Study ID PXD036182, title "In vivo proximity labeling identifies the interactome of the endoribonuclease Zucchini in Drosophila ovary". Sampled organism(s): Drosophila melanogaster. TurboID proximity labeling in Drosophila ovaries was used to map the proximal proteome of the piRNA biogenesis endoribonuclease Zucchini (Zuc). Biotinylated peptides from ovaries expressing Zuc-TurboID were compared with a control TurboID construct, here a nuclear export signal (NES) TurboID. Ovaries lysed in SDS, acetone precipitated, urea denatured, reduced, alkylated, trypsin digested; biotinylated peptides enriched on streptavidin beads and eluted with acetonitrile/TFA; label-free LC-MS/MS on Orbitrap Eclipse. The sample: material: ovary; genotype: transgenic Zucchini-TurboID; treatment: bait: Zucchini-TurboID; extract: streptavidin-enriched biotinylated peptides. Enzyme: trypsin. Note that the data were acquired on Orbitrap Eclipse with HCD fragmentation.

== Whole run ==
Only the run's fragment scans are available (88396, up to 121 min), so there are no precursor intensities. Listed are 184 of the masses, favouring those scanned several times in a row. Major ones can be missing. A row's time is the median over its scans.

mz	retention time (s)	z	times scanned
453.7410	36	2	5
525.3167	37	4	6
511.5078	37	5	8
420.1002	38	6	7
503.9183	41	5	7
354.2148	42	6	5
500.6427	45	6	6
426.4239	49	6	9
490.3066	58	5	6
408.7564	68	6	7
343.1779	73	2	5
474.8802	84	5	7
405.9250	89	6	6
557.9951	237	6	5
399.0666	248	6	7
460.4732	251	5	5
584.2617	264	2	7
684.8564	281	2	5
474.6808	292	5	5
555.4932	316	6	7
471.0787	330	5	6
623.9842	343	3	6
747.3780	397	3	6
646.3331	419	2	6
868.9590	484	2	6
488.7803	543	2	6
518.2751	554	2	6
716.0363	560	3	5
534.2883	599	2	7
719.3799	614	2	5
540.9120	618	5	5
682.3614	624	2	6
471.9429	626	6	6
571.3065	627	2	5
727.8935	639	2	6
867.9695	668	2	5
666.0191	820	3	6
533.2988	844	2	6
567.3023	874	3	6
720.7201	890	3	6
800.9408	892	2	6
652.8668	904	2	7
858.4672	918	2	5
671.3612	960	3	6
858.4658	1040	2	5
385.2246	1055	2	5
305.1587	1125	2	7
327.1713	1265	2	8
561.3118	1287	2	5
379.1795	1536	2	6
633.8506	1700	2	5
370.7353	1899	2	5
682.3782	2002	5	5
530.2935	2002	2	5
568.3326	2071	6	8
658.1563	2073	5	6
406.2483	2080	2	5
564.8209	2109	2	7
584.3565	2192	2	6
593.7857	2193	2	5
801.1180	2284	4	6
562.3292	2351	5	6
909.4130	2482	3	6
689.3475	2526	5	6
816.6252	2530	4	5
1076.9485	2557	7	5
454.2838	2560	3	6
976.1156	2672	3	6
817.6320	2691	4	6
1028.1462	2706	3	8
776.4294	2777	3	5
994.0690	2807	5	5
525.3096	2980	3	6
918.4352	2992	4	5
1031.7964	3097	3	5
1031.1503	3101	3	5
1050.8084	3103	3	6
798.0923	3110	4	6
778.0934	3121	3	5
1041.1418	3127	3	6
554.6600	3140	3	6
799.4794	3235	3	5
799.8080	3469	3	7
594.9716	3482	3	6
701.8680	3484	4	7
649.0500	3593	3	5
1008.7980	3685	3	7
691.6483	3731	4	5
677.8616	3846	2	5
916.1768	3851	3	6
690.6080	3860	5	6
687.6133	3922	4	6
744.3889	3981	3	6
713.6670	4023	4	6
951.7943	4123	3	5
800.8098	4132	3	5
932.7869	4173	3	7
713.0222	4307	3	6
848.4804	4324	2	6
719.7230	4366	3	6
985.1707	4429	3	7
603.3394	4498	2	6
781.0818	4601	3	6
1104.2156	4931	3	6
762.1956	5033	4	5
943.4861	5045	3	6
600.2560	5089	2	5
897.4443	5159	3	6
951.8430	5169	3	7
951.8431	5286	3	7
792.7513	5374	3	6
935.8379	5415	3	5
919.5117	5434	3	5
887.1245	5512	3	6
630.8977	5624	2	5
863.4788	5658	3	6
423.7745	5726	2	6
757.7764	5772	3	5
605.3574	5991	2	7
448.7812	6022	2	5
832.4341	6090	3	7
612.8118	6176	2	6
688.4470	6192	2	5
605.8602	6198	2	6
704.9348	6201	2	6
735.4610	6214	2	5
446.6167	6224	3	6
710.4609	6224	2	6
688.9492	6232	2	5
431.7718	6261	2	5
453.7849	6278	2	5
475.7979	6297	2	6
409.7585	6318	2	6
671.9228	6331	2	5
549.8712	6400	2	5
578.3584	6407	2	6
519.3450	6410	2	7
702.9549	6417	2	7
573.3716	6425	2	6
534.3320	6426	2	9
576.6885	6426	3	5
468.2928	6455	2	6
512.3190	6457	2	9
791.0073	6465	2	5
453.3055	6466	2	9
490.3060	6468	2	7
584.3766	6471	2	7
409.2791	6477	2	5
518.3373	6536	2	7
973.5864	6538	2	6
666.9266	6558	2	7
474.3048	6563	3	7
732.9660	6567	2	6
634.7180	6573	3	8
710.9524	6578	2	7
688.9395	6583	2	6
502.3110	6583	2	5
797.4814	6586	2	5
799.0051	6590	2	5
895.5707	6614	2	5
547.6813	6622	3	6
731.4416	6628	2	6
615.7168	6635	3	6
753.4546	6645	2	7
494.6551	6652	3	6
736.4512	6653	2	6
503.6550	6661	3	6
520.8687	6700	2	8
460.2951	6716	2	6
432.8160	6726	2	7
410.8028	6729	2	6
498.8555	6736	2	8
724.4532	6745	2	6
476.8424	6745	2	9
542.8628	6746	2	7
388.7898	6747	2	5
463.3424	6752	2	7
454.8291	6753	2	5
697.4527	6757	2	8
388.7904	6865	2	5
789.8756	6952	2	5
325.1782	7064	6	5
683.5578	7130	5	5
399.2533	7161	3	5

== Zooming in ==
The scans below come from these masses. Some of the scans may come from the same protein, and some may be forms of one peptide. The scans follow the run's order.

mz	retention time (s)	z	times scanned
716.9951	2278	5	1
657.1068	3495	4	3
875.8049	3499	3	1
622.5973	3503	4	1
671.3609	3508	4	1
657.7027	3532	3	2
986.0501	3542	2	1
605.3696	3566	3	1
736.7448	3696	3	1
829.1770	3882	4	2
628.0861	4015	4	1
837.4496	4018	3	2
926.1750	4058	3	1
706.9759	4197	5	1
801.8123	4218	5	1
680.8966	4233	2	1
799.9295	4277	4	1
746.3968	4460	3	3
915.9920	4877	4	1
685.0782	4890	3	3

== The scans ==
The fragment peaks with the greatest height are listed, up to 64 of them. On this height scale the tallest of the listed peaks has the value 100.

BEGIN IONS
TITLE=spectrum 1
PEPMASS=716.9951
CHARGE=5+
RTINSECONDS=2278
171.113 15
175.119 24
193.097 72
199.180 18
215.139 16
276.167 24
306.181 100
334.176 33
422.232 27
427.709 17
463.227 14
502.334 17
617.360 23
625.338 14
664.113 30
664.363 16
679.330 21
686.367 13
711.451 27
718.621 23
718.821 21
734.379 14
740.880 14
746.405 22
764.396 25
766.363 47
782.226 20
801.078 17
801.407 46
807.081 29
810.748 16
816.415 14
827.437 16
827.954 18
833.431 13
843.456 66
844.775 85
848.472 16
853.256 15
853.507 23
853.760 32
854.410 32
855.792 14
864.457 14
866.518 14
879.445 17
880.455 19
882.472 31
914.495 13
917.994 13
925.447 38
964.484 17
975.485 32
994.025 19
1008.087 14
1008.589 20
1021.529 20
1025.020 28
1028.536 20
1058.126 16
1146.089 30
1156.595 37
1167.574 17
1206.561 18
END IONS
Annotation:
y_1 175.119
y_7^2 422.232
b_8^2 427.709
b_9^2 463.227
y_4 502.334
y_5 617.360
b_6 625.338
y_13^2 686.367
y_6 746.405
y_16^2 827.954
y_7 843.456
y_23^3 848.472
b_8 854.410
y_8 914.495
b_9 925.447
y_9 1028.536
y_11 1156.595
b_11 1167.574
Peptide: GTRPVNNDALEIVKQKYALVSKGANAPEDLTLR (confidence 90%)

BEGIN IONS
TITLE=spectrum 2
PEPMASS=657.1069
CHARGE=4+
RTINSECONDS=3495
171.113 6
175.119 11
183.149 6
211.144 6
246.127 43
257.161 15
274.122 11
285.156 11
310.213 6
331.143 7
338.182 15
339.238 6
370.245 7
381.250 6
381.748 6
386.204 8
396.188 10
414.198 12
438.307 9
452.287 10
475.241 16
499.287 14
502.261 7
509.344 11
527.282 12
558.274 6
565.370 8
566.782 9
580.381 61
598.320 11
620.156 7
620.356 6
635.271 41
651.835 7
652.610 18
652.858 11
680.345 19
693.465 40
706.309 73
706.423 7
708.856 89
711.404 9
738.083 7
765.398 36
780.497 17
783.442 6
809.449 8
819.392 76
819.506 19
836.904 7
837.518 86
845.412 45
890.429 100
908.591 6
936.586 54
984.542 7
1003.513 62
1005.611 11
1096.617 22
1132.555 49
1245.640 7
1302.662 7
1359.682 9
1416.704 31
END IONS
Annotation:
VA internal 171.113
y_1 175.119
b_4-NH3^2 211.144
C[+57.0215]L-CO internal 246.127
C[+57.0215]L internal 274.122
LGGG internal 285.156
PIV internal 310.213
C[+57.0215]LG internal 331.143
y_2 338.182
b_3 339.238
PIVA internal 381.250
b_8-H2O^2 381.748
b_4 438.307
PIVAA internal 452.287
y_3 475.241
y_8^2 502.261
b_5 509.344
y_9-NH3^2 558.274
PIVAAI internal 565.370
y_9^2 566.782
b_6 580.381
y_4 635.271
y_11^2 651.835
y_12^2 680.345
b_7 693.465
y_5 706.309
y_13^2 708.856
y_14^2 765.398
b_8 780.497
y_6 819.392
b_9-H2O 819.506
y_15-NH3^2 836.904
b_9 837.518
y_15^2 845.412
y_7 890.429
a_10 908.591
b_10 936.586
y_8 1003.513
b_11 1096.617
y_9 1132.555
y_10 1245.640
y_11 1302.662
y_12 1359.682
y_13 1416.704
Peptide: KPIVAAISGVC[+57.0215]LGGGLELALAC[+57.0215]HYR (confidence 99%)

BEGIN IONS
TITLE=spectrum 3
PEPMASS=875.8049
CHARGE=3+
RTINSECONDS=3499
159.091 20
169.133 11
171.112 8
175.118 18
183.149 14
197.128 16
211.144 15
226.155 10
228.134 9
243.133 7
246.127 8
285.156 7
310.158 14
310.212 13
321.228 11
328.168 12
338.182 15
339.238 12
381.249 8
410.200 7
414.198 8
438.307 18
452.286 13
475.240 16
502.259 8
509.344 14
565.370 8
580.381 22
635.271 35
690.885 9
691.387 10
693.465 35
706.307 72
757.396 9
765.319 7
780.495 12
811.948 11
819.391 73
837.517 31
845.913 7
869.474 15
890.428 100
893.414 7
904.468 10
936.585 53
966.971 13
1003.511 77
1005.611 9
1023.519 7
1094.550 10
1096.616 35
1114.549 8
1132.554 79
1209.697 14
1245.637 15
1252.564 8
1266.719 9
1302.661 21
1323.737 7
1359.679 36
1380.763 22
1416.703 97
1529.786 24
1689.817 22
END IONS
The same neutral mass as scan 2, in a different charge state and at about the same time. Recurring here: scan 2's y_7, y_8, y_8^2, y_9, y_10, y_11, y_12 and y_13.
Annotation:
VA internal 171.112
y_1 175.118
b_4-NH3^2 211.144
b_2 226.155
LGG internal 228.134
LE internal 243.133
LGGG internal 285.156
PIV internal 310.212
b_3-H2O 321.228
y_2 338.182
b_3 339.238
PIVA internal 381.249
y_6^2 410.200
b_4 438.307
PIVAA internal 452.286
y_3 475.240
y_8^2 502.259
b_5 509.344
PIVAAI internal 565.370
b_6 580.381
y_4 635.271
b_15^2 690.885
b_15^2 isotope 691.387
b_7 693.465
y_5 706.307
b_8 780.495
b_17^2 811.948
y_6 819.391
b_9 837.517
y_7 890.428
b_10 936.585
y_18^2 966.971
y_8 1003.511
y_19^2 1023.519
y_21^2 1094.550
b_11 1096.616
y_9-H2O 1114.549
y_9 1132.554
b_12 1209.697
y_10 1245.637
b_13 1266.719
y_11 1302.661
b_14 1323.737
y_12 1359.679
b_15 1380.763
y_13 1416.703
y_14 1529.786
y_15 1689.817
Peptide: KPIVAAISGVC[+57.0215]LGGGLELALAC[+57.0215]HYR (confidence 99%)

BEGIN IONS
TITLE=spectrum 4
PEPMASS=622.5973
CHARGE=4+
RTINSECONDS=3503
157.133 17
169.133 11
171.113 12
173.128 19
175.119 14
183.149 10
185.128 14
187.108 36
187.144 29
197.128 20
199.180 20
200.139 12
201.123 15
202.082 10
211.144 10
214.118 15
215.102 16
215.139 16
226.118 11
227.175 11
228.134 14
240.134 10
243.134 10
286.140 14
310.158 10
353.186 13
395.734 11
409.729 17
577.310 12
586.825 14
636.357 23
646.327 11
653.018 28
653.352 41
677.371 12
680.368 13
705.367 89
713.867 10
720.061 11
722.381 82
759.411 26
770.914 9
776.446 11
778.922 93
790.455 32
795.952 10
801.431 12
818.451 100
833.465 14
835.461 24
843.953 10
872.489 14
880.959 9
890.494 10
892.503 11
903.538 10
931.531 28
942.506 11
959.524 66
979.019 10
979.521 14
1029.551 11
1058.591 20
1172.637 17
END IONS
Annotation:
LG internal 171.113
SI-CO internal 173.128
VS internal 187.108
II-CO internal 199.180
LN-CO internal 200.139
SI internal 201.123
VN internal 214.118
DV internal 215.102
II internal 227.175
LN internal 228.134
LGD internal 286.140
b_6^2 353.186
b_7^2 409.729
b_5 577.310
y_10^2 586.825
y_11^2 636.357
y_5 646.327
a_6 677.371
b_6 705.367
y_13-NH3^2 713.867
y_13^2 722.381
y_6 759.411
y_14^2 778.922
a_7 790.455
b_7-NH3 801.431
b_7 818.451
y_15^2 835.461
y_7 872.489
a_8 903.538
b_8 931.531
y_8-NH3 942.506
y_8 959.524
y_9 1058.591
y_10 1172.637
Peptide: SGRYLQIILGDVNVSILNRNDK (confidence 99%)

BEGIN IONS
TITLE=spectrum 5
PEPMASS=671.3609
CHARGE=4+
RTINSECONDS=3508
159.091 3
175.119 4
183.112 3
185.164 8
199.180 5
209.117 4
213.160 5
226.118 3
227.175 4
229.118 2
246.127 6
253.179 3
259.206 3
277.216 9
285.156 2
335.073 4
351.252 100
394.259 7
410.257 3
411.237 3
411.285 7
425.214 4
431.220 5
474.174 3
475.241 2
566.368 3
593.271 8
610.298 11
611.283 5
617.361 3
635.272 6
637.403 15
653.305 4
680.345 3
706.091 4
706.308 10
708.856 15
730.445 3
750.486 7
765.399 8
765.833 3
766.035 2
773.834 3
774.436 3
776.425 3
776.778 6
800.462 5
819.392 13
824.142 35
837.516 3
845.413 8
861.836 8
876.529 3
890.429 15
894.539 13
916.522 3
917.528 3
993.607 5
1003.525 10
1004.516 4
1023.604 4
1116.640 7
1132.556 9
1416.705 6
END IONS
Compared with scan 2, the neutral mass is about 57.02 Da heavier. The peaks in common include scan 2's y_6, y_7, y_9, y_12^2, y_13, y_13^2, y_14^2 and y_15^2. Moved by the same mass: that scan's b_5 to 566.368, b_6 to 637.403, b_7 to 750.486, b_8 to 837.516, b_9 to 894.539.
Annotation:
y_1 175.119
LGGG internal 285.156
b_8-H2O^2 410.257
y_3 475.241
b_5 566.368
y_4 635.272
b_6 637.403
y_12^2 680.345
y_5 706.308
y_13^2 708.856
b_7 750.486
y_14^2 765.399
y_6 819.392
b_8 837.516
y_15^2 845.413
b_9-H2O 876.529
y_7 890.429
b_9 894.539
b_10 993.607
y_9 1132.556
y_13 1416.705
Peptide: [+57.0215]-KPIVAAISGVC[+57.0215]LGGGLELALAC[+57.0215]HYR (confidence 55%) / K[+57.0215]PIVAAISGVC[+57.0215]LGGGLELALAC[+57.0215]HYR (confidence 10%)
Too few site-determining ions to place the modification firmly.

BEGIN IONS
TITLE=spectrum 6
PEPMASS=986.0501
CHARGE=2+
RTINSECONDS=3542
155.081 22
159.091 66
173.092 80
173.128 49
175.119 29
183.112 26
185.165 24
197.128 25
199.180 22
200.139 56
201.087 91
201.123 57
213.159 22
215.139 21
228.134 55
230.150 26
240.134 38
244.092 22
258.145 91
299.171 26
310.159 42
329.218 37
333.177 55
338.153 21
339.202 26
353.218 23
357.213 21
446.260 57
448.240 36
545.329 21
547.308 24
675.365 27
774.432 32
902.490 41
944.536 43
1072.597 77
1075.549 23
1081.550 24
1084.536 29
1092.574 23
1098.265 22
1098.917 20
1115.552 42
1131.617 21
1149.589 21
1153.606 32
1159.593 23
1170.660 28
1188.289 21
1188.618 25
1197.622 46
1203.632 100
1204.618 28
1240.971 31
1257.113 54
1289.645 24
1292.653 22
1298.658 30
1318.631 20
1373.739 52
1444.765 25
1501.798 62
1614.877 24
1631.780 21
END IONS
Annotation:
a_2 173.128
b_2-H2O 183.112
b_2 201.123
a_3 230.150
b_3-H2O 240.134
b_3 258.145
LGAG internal 299.171
a_4 329.218
b_4-H2O 339.202
b_4 357.213
y_4 448.240
y_5 547.308
y_6 675.365
y_7 774.432
y_9 944.536
y_11 1072.597
y_12 1203.632
y_14 1373.739
y_15 1444.765
y_16 1501.798
y_17 1614.877
Peptide: TVGVLGAGLMGAGIVQVSVDK (confidence 99%)

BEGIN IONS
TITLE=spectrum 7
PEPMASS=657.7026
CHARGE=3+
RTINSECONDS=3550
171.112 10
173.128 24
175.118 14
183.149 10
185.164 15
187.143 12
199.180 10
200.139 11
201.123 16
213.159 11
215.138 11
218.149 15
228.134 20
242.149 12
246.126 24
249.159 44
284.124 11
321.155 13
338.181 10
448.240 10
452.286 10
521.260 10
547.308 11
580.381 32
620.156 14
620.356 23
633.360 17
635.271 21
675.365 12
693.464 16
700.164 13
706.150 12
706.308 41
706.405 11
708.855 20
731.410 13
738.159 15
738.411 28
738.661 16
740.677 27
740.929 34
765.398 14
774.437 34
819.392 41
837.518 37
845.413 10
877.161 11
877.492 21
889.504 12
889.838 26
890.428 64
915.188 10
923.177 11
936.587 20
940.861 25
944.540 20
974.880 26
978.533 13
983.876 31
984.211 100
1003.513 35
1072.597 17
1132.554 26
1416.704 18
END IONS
Same neutral mass as scan 6, in a different charge state and at about the same time. Recurring here: that scan's b_2, y_4, y_5, y_6, y_7, y_9 and y_11.
Annotation:
a_2 173.128
b_2 201.123
y_4 448.240
b_5-H2O 452.286
y_5 547.308
y_6 675.365
y_7 774.437
y_9 944.540
y_11 1072.597
Peptide: TVGVLGAGLMGAGIVQVSVDK (confidence 90%)
Probable second peptide in the scan: KPIVAAISGVC[+57.0215]LGGGLELALAC[+57.0215]HYR (4+, m/z 657.11): y_1 175.118, y_2 338.181, b_6 580.381, y_4 635.271, b_7 693.464, y_5 706.308, y_6 819.392, b_9 837.518, y_7 890.428, b_10 936.587, y_8 1003.513, y_9 1132.554, y_13 1416.704

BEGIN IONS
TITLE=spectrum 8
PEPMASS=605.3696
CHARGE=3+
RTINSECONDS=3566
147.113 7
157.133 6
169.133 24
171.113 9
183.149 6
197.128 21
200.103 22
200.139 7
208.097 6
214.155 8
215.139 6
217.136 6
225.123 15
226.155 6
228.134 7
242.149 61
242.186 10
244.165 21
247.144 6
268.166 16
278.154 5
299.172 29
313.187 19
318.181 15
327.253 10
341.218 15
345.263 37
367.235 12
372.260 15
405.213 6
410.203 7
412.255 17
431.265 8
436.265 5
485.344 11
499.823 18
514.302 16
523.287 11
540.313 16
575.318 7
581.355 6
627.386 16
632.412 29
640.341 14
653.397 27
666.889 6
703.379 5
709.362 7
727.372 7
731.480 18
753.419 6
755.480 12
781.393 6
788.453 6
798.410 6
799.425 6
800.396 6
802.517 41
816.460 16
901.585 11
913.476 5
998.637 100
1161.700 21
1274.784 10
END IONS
Annotation:
y_1 147.113
PV-CO internal 169.133
VA internal 171.113
PV internal 197.128
AQ internal 200.103
QV-CO internal 200.139
a_2 214.155
b_2-NH3 225.123
y_2-H2O 226.155
QV internal 228.134
b_2 242.149
IK internal 242.186
y_2 244.165
VF internal 247.144
PVA internal 268.166
QVA internal 299.172
AQL internal 313.187
AVF internal 318.181
b_3 341.218
PVAV internal 367.235
y_3 372.260
QLY internal 405.213
b_4 412.255
AVFI internal 431.265
y_4 485.344
y_9^2 499.823
PVAVF internal 514.302
b_5-NH3 523.287
b_5 540.313
y_10^2 581.355
PVAVFI internal 627.386
y_5 632.412
b_6 653.397
y_6 731.480
y_7 802.517
b_7 816.460
y_8 901.585
y_9 998.637
y_10 1161.700
y_11 1274.784
Peptide: LQVAQLYPVAVFIKPK (confidence 99%)

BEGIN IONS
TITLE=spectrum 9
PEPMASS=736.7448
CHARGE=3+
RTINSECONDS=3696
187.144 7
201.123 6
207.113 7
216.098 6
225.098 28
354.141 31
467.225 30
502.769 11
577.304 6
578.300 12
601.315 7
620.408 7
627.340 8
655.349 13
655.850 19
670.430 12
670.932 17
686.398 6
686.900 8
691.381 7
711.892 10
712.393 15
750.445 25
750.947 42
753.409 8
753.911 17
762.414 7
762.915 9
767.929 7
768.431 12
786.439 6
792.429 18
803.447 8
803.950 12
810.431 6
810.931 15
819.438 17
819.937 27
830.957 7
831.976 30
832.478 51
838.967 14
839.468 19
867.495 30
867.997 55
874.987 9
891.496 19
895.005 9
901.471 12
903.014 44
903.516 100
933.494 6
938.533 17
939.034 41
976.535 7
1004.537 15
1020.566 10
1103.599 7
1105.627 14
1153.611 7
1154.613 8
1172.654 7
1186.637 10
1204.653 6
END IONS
Annotation:
b_9^2 502.769
y_5 578.300
y_6 691.381
y_7 792.429
y_8 891.496
b_8 933.494
a_9 976.535
b_9 1004.537
b_10 1103.599
y_10 1105.627
b_11-H2O 1186.637
b_11 1204.653
Peptide: IFRPFGTNAVTIVTISNVMK (confidence 90%)

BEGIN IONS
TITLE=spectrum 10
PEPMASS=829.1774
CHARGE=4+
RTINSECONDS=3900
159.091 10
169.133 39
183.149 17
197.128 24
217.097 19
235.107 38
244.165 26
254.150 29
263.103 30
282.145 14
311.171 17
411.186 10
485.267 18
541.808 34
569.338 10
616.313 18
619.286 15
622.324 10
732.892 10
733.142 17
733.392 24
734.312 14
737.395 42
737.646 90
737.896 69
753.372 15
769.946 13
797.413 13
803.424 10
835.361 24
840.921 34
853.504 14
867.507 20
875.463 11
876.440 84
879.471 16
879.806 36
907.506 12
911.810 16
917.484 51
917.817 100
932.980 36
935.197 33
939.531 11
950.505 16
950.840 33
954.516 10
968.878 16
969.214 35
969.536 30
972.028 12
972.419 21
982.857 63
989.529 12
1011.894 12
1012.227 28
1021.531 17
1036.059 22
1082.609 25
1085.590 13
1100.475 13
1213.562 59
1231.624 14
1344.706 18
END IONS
Annotation: none made
Peptide: no confident match

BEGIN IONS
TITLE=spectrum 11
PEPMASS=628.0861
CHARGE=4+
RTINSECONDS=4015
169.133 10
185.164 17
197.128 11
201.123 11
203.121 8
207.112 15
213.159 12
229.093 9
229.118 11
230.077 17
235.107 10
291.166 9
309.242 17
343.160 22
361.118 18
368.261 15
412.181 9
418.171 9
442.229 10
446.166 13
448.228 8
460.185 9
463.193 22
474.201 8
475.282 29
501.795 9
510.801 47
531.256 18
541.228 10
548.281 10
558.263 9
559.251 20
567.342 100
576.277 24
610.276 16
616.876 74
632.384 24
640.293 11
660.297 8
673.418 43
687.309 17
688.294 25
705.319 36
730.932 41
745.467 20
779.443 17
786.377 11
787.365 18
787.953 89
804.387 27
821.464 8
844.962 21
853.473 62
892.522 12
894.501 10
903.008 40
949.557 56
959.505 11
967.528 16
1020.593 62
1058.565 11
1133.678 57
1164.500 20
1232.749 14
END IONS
Annotation:
LV-CO internal 185.164
EV-CO internal 201.123
a_2 207.112
LV internal 213.159
GGN internal 229.093
EV internal 229.118
ND internal 230.077
b_2 235.107
y_3 291.166
NDL internal 343.160
MND internal 361.118
NDLV internal 442.229
b_5-NH3 446.166
VMND internal 460.185
b_5 463.193
EVMN internal 474.201
y_9^2 475.282
y_10-H2O^2 501.795
y_10^2 510.801
a_6 548.281
b_6-H2O 558.263
b_6-NH3 559.251
y_11^2 567.342
b_6 576.277
y_12^2 616.876
y_6 632.384
y_13^2 673.418
b_7-H2O 687.309
b_7-NH3 688.294
b_7 705.319
y_14^2 730.932
y_7 745.467
y_15-NH3^2 779.443
b_8-H2O 786.377
b_8-NH3 787.365
y_15^2 787.953
b_8 804.387
y_16-NH3^2 844.962
y_16^2 853.473
y_17-NH3^2 894.501
y_17^2 903.008
y_9 949.557
y_18^2 967.528
y_10 1020.593
y_11 1133.678
b_11 1164.500
y_12 1232.749
Peptide: FSGGNLEVMNDLVLAGFLGRKSGK (confidence 99%)

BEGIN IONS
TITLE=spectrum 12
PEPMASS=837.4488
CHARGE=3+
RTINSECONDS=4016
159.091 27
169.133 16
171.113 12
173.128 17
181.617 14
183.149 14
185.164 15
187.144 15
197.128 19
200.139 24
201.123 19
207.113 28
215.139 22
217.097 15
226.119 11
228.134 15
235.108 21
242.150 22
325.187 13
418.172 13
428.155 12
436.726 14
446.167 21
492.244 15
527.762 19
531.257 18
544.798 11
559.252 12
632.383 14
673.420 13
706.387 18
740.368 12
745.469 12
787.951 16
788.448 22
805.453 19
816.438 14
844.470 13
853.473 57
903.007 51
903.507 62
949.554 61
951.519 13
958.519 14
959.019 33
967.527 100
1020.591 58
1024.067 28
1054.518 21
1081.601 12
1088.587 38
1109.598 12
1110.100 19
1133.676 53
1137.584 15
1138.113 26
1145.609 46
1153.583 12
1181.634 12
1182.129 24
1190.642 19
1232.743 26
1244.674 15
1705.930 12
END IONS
Annotation:
LG internal 171.113
NL-CO internal 200.139
a_2 207.113
b_2-H2O 217.097
NL internal 228.134
b_2 235.108
LAG internal 242.150
b_5-NH3 446.167
b_6-NH3 559.252
y_6 632.383
y_13^2 673.420
y_7 745.469
y_15^2 787.951
y_15^2 isotope 788.448
y_16-H2O^2 844.470
y_16^2 853.473
y_17^2 903.007
y_17^2 isotope 903.507
y_9 949.554
y_18-H2O^2 958.519
y_18-NH3^2 959.019
y_18^2 967.527
y_10 1020.591
y_19^2 1024.067
y_21^2 1109.598
y_21^2 isotope 1110.100
y_11 1133.676
y_22^2 1138.113
y_23^2 1181.634
y_23^2 isotope 1182.129
y_12 1232.743
y_16 1705.930
Peptide: FSGGNLEVMNDLVLAGFLGRKSGK via the M+1 peak (confidence 99%)

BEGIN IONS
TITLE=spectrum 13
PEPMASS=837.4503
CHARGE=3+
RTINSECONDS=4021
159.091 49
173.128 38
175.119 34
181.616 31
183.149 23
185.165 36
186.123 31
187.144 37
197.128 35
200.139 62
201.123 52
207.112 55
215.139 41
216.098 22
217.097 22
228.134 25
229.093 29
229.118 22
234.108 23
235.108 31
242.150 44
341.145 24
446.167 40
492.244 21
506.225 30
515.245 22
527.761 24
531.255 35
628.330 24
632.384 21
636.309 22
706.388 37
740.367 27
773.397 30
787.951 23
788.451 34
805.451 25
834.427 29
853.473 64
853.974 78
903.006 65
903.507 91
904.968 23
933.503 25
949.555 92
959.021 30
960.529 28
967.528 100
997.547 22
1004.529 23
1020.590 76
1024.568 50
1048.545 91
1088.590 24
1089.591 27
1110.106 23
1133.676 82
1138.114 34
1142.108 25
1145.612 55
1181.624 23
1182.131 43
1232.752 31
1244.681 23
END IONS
Annotation:
y_2-H2O 186.123
a_2 207.112
b_2-H2O 217.097
GGN internal 229.093
b_2 235.108
LAG internal 242.150
b_5-NH3 446.167
y_6 632.384
y_15^2 787.951
y_15^2 isotope 788.451
y_16^2 853.473
y_16^2 isotope 853.974
y_17^2 903.006
y_17^2 isotope 903.507
y_9 949.555
y_18-NH3^2 959.021
y_18^2 967.528
y_10 1020.590
y_11 1133.676
y_22^2 1138.114
y_23^2 1181.624
y_23^2 isotope 1182.131
y_12 1232.752
Peptide: FSGGNLEVMNDLVLAGFLGRKSGK via the M+1 peak (confidence 99%)

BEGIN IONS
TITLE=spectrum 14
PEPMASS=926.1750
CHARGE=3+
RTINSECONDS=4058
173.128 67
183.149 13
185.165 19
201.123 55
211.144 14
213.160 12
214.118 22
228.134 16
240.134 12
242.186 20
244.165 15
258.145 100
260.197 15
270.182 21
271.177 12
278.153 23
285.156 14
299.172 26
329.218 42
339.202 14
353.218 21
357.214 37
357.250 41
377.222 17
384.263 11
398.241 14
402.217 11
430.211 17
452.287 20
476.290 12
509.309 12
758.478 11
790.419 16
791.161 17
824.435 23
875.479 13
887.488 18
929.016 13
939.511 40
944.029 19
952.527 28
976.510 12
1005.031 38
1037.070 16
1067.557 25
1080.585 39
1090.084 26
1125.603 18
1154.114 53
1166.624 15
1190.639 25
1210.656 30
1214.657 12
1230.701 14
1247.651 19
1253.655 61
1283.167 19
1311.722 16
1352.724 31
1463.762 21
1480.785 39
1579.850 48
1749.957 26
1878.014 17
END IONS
Relative to scan 7, the neutral mass is about 805.42 Da heavier. Recurring here: scan 7's b_2. Shifted by that mass: scan 7's y_4 to 1253.655 (y_11 here), y_5 to 1352.724 (y_12 here), y_6 to 1480.785 (y_13 here), y_7 to 1579.850 (y_14 here), y_9 to 1749.957 (y_16 here).
Annotation:
a_2 173.128
VL-CO internal 185.165
b_2 201.123
VL internal 213.160
VQ internal 228.134
b_3-H2O 240.134
b_3 258.145
GVL internal 270.182
y_2 278.153
LGAG internal 299.172
a_4 329.218
b_4-H2O 339.202
b_4 357.214
y_3 377.222
GIVQ internal 398.241
b_5-H2O 452.287
y_4 476.290
b_6-H2O 509.309
y_7 824.435
y_16^2 875.479
y_18^2 939.511
y_8 952.527
y_19^2 1005.031
y_9 1067.557
y_21^2 1090.084
y_22^2 1125.603
y_23^2 1154.114
y_10 1166.624
y_24^2 1210.656
y_11 1253.655
y_12 1352.724
y_13-NH3 1463.762
y_13 1480.785
y_14 1579.850
y_16 1749.957
y_18 1878.014
Peptide: TVGVLGAGLMGAGIVQVSVDKGYQVVMK (confidence 99%)

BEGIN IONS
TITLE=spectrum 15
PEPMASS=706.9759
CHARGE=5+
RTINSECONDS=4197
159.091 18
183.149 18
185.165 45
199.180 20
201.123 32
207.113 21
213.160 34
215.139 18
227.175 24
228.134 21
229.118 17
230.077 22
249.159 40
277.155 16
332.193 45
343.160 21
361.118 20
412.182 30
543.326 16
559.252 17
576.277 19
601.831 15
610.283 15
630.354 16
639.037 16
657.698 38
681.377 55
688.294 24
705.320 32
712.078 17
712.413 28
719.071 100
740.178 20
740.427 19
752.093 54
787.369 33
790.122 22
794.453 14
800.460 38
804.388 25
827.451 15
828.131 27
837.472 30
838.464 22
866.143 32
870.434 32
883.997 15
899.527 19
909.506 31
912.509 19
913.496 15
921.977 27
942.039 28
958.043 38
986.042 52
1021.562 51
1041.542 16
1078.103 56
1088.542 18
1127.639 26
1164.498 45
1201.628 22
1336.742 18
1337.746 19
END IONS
Compared with scan 11, the neutral mass is about 1021.53 Da heavier. Recurring here: scan 11's b_6, b_7, b_8 and b_11. Moved by the same mass, divided by the ion's charge: scan 11's y_9^2 to 986.042 (y_18^2 here), y_10^2 to 1021.562 (y_19^2 here), y_11^2 to 1078.103 (y_20^2 here), y_12^2 to 1127.639 (y_21^2 here).
Annotation:
LV-CO internal 185.165
EV-CO internal 201.123
a_2 207.113
LV internal 213.160
NL internal 228.134
EV internal 229.118
ND internal 230.077
LY-CO internal 249.159
LY internal 277.155
y_3 332.193
NDL internal 343.160
MND internal 361.118
b_6-NH3 559.252
b_6 576.277
y_5 610.283
y_18^3 657.698
y_19^3 681.377
b_7-NH3 688.294
b_7 705.320
y_20^3 719.071
y_21^3 752.093
b_8 804.388
y_15^2 827.451
y_23^3 828.131
y_24^3 866.143
y_7 870.434
y_16^2 883.997
y_18^2 986.042
y_19^2 1021.562
y_20^2 1078.103
y_21^2 1127.639
b_11 1164.498
Peptide: FSGGNLEVMNDLVLAGFLGRKSGKGIFLYDGQK (confidence 90%)

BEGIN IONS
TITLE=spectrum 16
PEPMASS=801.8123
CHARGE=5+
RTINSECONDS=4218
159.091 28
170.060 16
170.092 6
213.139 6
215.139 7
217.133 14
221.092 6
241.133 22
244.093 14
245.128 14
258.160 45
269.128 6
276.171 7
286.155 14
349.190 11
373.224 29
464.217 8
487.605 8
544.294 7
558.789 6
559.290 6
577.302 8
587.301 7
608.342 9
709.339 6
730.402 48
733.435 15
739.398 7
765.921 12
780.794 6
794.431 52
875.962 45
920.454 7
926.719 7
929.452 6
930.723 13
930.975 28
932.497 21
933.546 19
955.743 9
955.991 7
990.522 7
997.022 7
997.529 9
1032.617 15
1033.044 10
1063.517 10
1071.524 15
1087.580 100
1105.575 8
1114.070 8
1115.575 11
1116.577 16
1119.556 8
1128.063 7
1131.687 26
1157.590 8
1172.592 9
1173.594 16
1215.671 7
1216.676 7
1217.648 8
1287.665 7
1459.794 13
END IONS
Annotation:
imm. W 159.091
TL internal 215.139
PF-CO internal 217.133
YG internal 221.092
DQ internal 244.093
PF internal 245.128
a_2 258.160
FK internal 276.171
b_2 286.155
y_3 349.190
PFK internal 373.224
y_4 464.217
y_10^2 544.294
y_5-H2O 559.290
y_5 577.302
y_11^2 608.342
y_13^2 730.402
y_14^2 765.921
y_15^2 794.431
y_16^2 875.962
y_17^2 932.497
y_9 990.522
y_18^2 997.022
y_18^2 isotope 997.529
b_19^2 1071.524
y_10 1087.580
y_20-NH3^2 1105.575
y_20^2 1114.070
b_20-NH3^2 1119.556
b_20^2 1128.063
y_21^2 1157.590
y_11 1215.671
y_11 isotope 1216.676
y_13 1459.794
Peptide: WVDQYGAGKLVSKMQSYAELYGAPFKPAQTLLDMAK (confidence 90%)

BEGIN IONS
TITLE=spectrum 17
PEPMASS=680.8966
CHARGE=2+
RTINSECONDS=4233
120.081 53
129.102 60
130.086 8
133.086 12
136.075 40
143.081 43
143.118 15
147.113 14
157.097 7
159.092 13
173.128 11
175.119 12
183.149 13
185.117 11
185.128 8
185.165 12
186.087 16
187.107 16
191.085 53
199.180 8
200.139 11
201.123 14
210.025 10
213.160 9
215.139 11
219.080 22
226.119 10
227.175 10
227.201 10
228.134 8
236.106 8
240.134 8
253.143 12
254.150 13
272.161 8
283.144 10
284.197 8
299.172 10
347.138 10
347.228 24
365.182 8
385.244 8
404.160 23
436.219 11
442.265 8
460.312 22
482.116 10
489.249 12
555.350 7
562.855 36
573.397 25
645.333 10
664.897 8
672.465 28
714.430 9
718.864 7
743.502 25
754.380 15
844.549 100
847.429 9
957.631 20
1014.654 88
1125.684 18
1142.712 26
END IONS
Annotation:
y_1-H2O 129.102
y_1-NH3 130.086
y_1 147.113
LS-CO internal 173.128
VL-CO internal 185.165
QG internal 186.087
a_2 191.085
LL-CO internal 199.180
LS internal 201.123
VL internal 213.160
IT internal 215.139
b_2 219.080
LL internal 227.175
GIT-H2O internal 254.150
GIT internal 272.161
AVL internal 284.197
QGI internal 299.172
b_3 347.138
y_3 347.228
ITAV internal 385.244
b_4 404.160
y_4 460.312
y_11-H2O^2 562.855
y_5 573.397
y_6 672.465
y_7 743.502
y_8 844.549
y_9 957.631
y_10 1014.654
y_11-NH3 1125.684
y_11 1142.712
Peptide: SMQGITAVLLSLK (confidence 99%)

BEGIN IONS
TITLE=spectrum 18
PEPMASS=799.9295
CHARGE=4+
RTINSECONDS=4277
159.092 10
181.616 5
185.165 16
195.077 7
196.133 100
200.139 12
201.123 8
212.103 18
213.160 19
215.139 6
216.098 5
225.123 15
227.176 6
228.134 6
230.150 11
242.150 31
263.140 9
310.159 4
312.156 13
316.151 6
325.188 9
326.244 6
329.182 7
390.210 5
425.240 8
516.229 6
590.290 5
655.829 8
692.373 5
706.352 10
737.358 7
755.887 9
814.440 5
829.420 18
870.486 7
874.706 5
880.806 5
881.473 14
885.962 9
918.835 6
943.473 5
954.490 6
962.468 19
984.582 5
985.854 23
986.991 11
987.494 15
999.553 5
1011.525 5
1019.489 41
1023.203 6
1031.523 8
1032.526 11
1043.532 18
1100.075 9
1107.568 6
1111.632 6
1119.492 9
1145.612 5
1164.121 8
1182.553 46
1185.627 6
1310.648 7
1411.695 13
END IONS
Annotation:
IS internal 201.123
QS internal 216.098
b_2-NH3 225.123
II internal 227.176
TK internal 230.150
b_2 242.150
b_3-NH3 312.156
SDI internal 316.151
b_3 329.182
y_3 390.210
y_5 590.290
y_11^2 655.829
y_12^2 706.352
y_6 737.358
y_13^2 755.887
y_14^2 829.420
y_23^3 880.806
y_15^2 885.962
y_16^2 943.473
y_8 962.468
y_26^3 985.854
y_17^2 986.991
y_17^2 isotope 987.494
b_18-NH3^2 999.553
y_9 1019.489
y_18^2 1043.532
y_19^2 1100.075
b_10 1111.632
y_20^2 1164.121
y_10 1182.553
y_11 1310.648
y_12 1411.695
Peptide: LQSDIAELKIISDIFVTKYGPQFAEQSR (confidence 99%)

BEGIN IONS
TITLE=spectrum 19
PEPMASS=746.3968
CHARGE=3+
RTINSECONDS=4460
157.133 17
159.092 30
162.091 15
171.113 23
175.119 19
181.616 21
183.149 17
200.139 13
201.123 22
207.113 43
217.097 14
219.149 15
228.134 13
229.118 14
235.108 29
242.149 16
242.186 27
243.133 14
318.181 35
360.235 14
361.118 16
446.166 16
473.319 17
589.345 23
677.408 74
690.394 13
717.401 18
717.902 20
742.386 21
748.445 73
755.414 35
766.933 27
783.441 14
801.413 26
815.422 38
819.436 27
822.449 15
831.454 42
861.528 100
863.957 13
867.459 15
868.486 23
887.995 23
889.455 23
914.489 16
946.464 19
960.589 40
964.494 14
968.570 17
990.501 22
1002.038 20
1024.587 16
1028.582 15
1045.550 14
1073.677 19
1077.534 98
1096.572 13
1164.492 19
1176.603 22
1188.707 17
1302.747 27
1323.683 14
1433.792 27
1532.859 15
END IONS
Relative to scan 11, the neutral mass is about 272.15 Da lighter. Shared peaks include scan 11's b_2 and b_11. Shifted by that mass: scan 11's y_6 to 360.235 (y_3 here), y_7 to 473.319 (y_4 here), y_9 to 677.408 (y_6 here), y_10 to 748.445 (y_7 here), y_11 to 861.528 (y_8 here).
Annotation:
LG internal 171.113
NL-CO internal 200.139
EV-CO internal 201.123
a_2 207.113
b_2-H2O 217.097
NL internal 228.134
EV internal 229.118
b_2 235.108
LAG internal 242.149
LE internal 243.133
GFL internal 318.181
y_3 360.235
MND internal 361.118
b_5-NH3 446.166
y_4 473.319
y_6 677.408
y_13^2 717.401
y_13^2 isotope 717.902
y_7 748.445
y_14^2 766.933
y_15-H2O^2 822.449
y_15^2 831.454
y_8 861.528
y_16^2 887.995
y_9 960.589
y_19^2 1002.038
y_20^2 1045.550
y_10 1073.677
b_11 1164.492
y_11 1188.707
y_12 1302.747
y_13 1433.792
y_14 1532.859
Peptide: FSGGNLEVMNDLVLAGFLGRK (confidence 99%)

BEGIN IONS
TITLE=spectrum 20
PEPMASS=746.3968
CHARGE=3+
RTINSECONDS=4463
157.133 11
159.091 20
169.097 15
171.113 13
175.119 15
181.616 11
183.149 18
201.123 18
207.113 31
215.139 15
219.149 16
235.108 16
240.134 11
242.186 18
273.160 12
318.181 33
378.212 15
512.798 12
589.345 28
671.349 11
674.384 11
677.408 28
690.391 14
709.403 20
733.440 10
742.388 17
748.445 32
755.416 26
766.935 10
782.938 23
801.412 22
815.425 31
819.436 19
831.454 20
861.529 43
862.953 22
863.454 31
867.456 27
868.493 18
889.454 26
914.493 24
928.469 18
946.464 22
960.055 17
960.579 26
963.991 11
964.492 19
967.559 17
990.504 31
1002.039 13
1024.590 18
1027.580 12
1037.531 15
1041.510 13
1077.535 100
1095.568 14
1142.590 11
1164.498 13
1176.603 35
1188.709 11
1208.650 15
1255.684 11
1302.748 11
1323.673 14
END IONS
The same precursor as scan 19 and at about the same time. Recurring here: scan 19's y_6, y_7, y_8, y_11, y_12, y_14^2, y_15^2 and y_19^2.
Annotation:
a_2 207.113
b_2 235.108
y_6 677.408
y_7 748.445
y_14^2 766.935
y_15^2 831.454
y_8 861.529
y_19^2 1002.039
b_20-NH3^2 1037.531
b_11 1164.498
y_11 1188.709
y_12 1302.748
Peptide: FSGGNLEVMNDLVLAGFLGRK (confidence 90%)
Probable second peptide in the scan: SAKAASGDLIIIDLGSTLTNFK (3+, m/z 745.75): b_9 801.412, y_8 867.456, b_10 914.493, b_11 1027.580, y_10 1095.568, y_11 1208.650, b_13 1255.684

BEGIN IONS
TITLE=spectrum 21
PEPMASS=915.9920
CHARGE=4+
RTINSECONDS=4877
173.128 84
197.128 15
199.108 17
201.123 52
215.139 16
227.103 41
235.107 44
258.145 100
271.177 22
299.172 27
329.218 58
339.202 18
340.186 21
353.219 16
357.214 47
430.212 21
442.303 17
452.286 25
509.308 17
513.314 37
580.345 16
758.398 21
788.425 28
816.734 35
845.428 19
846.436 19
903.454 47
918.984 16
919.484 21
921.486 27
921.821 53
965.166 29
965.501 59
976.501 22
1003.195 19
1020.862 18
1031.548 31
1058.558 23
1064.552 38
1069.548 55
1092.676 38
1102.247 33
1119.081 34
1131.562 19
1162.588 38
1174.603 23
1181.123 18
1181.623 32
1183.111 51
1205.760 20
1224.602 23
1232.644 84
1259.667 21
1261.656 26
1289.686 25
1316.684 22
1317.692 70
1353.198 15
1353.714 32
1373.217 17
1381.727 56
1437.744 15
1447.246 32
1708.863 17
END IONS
Relative to scan 14, this peptide measures about 884.44 Da heavier. Shared peaks include that scan's b_2, b_3 and b_4. Shifted by that mass, divided by the ion's charge: scan 14's y_2 to 1162.588 (y_11 here), y_3 to 1261.656 (y_12 here), y_7 to 1708.863 (y_16 here), y_16^2 to 1317.692 (y_25^2 here), y_18^2 to 1381.727 (y_27^2 here).
Annotation:
a_2 173.128
b_2 201.123
b_3 258.145
LGAG internal 299.172
a_4 329.218
b_4-H2O 339.202
b_4 357.214
b_5-H2O 452.286
b_6-H2O 509.308
b_7-H2O 580.345
y_8 788.425
y_9 903.454
y_17^2 918.984
y_17^2 isotope 919.484
y_27^3 921.486
y_27^3 isotope 921.821
y_28^3 965.166
y_28^3 isotope 965.501
y_18^2 976.501
y_10 1031.548
y_32^3 1064.552
y_20^2 1069.548
y_33^3 1102.247
y_21^2 1119.081
y_11 1162.588
y_22-NH3^2 1174.603
y_22^2 1183.111
y_23^2 1232.644
y_12 1261.656
y_25^2 1317.692
y_27-NH3^2 1373.217
y_27^2 1381.727
y_28^2 1447.246
y_16 1708.863
Peptide: TVGVLGAGLMGAGIVQVSVDKGYQVVMKDATEAGLAR (confidence 99%)

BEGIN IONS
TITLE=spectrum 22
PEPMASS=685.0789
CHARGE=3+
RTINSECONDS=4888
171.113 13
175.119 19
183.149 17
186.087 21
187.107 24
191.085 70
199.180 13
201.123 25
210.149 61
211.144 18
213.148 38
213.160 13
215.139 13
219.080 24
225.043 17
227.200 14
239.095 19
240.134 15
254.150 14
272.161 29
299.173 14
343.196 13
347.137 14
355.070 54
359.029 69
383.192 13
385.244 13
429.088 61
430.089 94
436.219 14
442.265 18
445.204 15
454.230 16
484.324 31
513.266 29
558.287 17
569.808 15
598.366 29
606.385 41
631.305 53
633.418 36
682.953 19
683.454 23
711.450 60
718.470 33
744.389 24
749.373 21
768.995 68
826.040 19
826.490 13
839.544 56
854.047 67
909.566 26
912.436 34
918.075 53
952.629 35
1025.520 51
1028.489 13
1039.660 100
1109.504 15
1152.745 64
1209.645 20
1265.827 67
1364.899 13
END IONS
Relative to scan 17, this peptide measures about 692.44 Da heavier. The peaks in common include that scan's b_2 and b_3. Shifted by that mass: that scan's y_1 to 839.544 (y_7 here), y_3 to 1039.660 (y_9 here), y_4 to 1152.745 (y_10 here), y_5 to 1265.827 (y_11 here), y_6 to 1364.899 (y_12 here).
Annotation:
GI internal 171.113
y_1 175.119
QG internal 186.087
a_2 191.085
LS internal 201.123
VL internal 213.160
IT internal 215.139
b_2 219.080
GIT-H2O internal 254.150
GIT internal 272.161
QGI internal 299.173
GITA internal 343.196
b_3 347.137
ITAV internal 385.244
y_4 484.324
y_5 598.366
y_11^2 633.418
y_12^2 682.953
y_12^2 isotope 683.454
y_6 711.450
y_13^2 718.470
y_14^2 768.995
y_7 839.544
y_16^2 854.047
y_17-NH3^2 909.566
y_17^2 918.075
y_8 952.629
y_9 1039.660
y_10 1152.745
y_11 1265.827
y_12 1364.899
Peptide: SMQGITAVLLSLKLNPVIR (confidence 99%)

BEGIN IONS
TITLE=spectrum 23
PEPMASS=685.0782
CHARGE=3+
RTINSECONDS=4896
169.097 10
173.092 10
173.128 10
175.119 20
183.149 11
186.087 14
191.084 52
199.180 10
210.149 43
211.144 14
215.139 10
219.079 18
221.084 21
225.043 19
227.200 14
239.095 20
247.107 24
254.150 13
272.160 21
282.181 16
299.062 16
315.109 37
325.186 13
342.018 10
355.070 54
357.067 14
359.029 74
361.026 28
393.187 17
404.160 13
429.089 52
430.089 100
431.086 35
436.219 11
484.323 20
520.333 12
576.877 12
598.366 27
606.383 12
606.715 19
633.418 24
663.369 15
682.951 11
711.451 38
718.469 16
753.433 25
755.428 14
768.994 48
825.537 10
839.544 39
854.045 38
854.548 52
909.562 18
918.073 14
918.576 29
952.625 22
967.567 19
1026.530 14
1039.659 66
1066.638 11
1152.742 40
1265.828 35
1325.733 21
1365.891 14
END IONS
The same precursor as scan 22 and at about the same time. The peaks in common include scan 22's y_10, y_11, y_11^2, y_12^2, y_13^2, y_14^2, y_16^2 and y_17^2.
Annotation:
y_1 175.119
a_2 191.084
b_2 219.079
GIT-H2O internal 254.150
GIT internal 272.160
LNP internal 325.186
b_4 404.160
y_4 484.323
y_9^2 520.333
y_10^2 576.877
y_5 598.366
y_11^2 633.418
y_12^2 682.951
y_6 711.451
y_13^2 718.469
y_14^2 768.994
y_15^2 825.537
y_7 839.544
y_16^2 854.045
y_16^2 isotope 854.548
y_17-NH3^2 909.562
y_17^2 918.073
y_17^2 isotope 918.576
y_8 952.625
y_9 1039.659
y_10 1152.742
y_11 1265.828
Peptide: SMQGITAVLLSLKLNPVIR (confidence 99%)

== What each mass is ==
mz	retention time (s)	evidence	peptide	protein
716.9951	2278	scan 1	GTRPVNNDALEIVKQKYALVSKGANAPEDLTLR	Mtpalpha
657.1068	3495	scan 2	KPIVAAISGVC[+57.0215]LGGGLELALAC[+57.0215]HYR	Mtpalpha
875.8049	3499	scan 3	KPIVAAISGVC[+57.0215]LGGGLELALAC[+57.0215]HYR	Mtpalpha
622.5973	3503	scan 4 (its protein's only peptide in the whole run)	SGRYLQIILGDVNVSILNRNDK	CG32795 (rests on one peptide)
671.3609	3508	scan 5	[+57.0215]-KPIVAAISGVC[+57.0215]LGGGLELALAC[+57.0215]HYR (uncertain)	Mtpalpha, if the peptide is right
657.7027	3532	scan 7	TVGVLGAGLMGAGIVQVSVDK	Mtpalpha
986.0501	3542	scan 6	TVGVLGAGLMGAGIVQVSVDK	Mtpalpha
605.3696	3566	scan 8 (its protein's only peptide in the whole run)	LQVAQLYPVAVFIKPK	dlg1 (rests on one peptide)
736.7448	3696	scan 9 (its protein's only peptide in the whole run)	IFRPFGTNAVTIVTISNVMK	MED27 (rests on one peptide)
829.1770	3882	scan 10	not assigned	-
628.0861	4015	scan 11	FSGGNLEVMNDLVLAGFLGRKSGK	Mtpalpha
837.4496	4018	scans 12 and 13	FSGGNLEVMNDLVLAGFLGRKSGK via the M+1 peak	Mtpalpha
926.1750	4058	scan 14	TVGVLGAGLMGAGIVQVSVDKGYQVVMK	Mtpalpha
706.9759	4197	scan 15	FSGGNLEVMNDLVLAGFLGRKSGKGIFLYDGQK	Mtpalpha
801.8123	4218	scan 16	WVDQYGAGKLVSKMQSYAELYGAPFKPAQTLLDMAK	Mtpalpha
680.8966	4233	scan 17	SMQGITAVLLSLK	Vps45
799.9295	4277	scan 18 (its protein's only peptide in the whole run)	LQSDIAELKIISDIFVTKYGPQFAEQSR	Ist1 (rests on one peptide)
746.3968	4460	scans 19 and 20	FSGGNLEVMNDLVLAGFLGRK	Mtpalpha
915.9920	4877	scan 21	TVGVLGAGLMGAGIVQVSVDKGYQVVMKDATEAGLAR	Mtpalpha
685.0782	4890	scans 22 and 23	SMQGITAVLLSLKLNPVIR	Vps45

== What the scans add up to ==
- Scans 1, 2, 3, 6, 7, 11, 12, 13, 14, 15, 16, 19, 20 and 21: 9 peptides of Trifunctional enzyme subunit alpha, mitochondrial (Mtpalpha, Q9V397). These scans cover residues 146-170, 375-411, 623-655, 657-689 and 733-768 of its 783 residues. Scan 5 may belong here too.
- Scans 17, 22 and 23: 2 peptides of Vacuolar protein sorting-associated protein 45 (Vps45, Q9VHB5). These scans cover residues 159-177 of its 574 residues.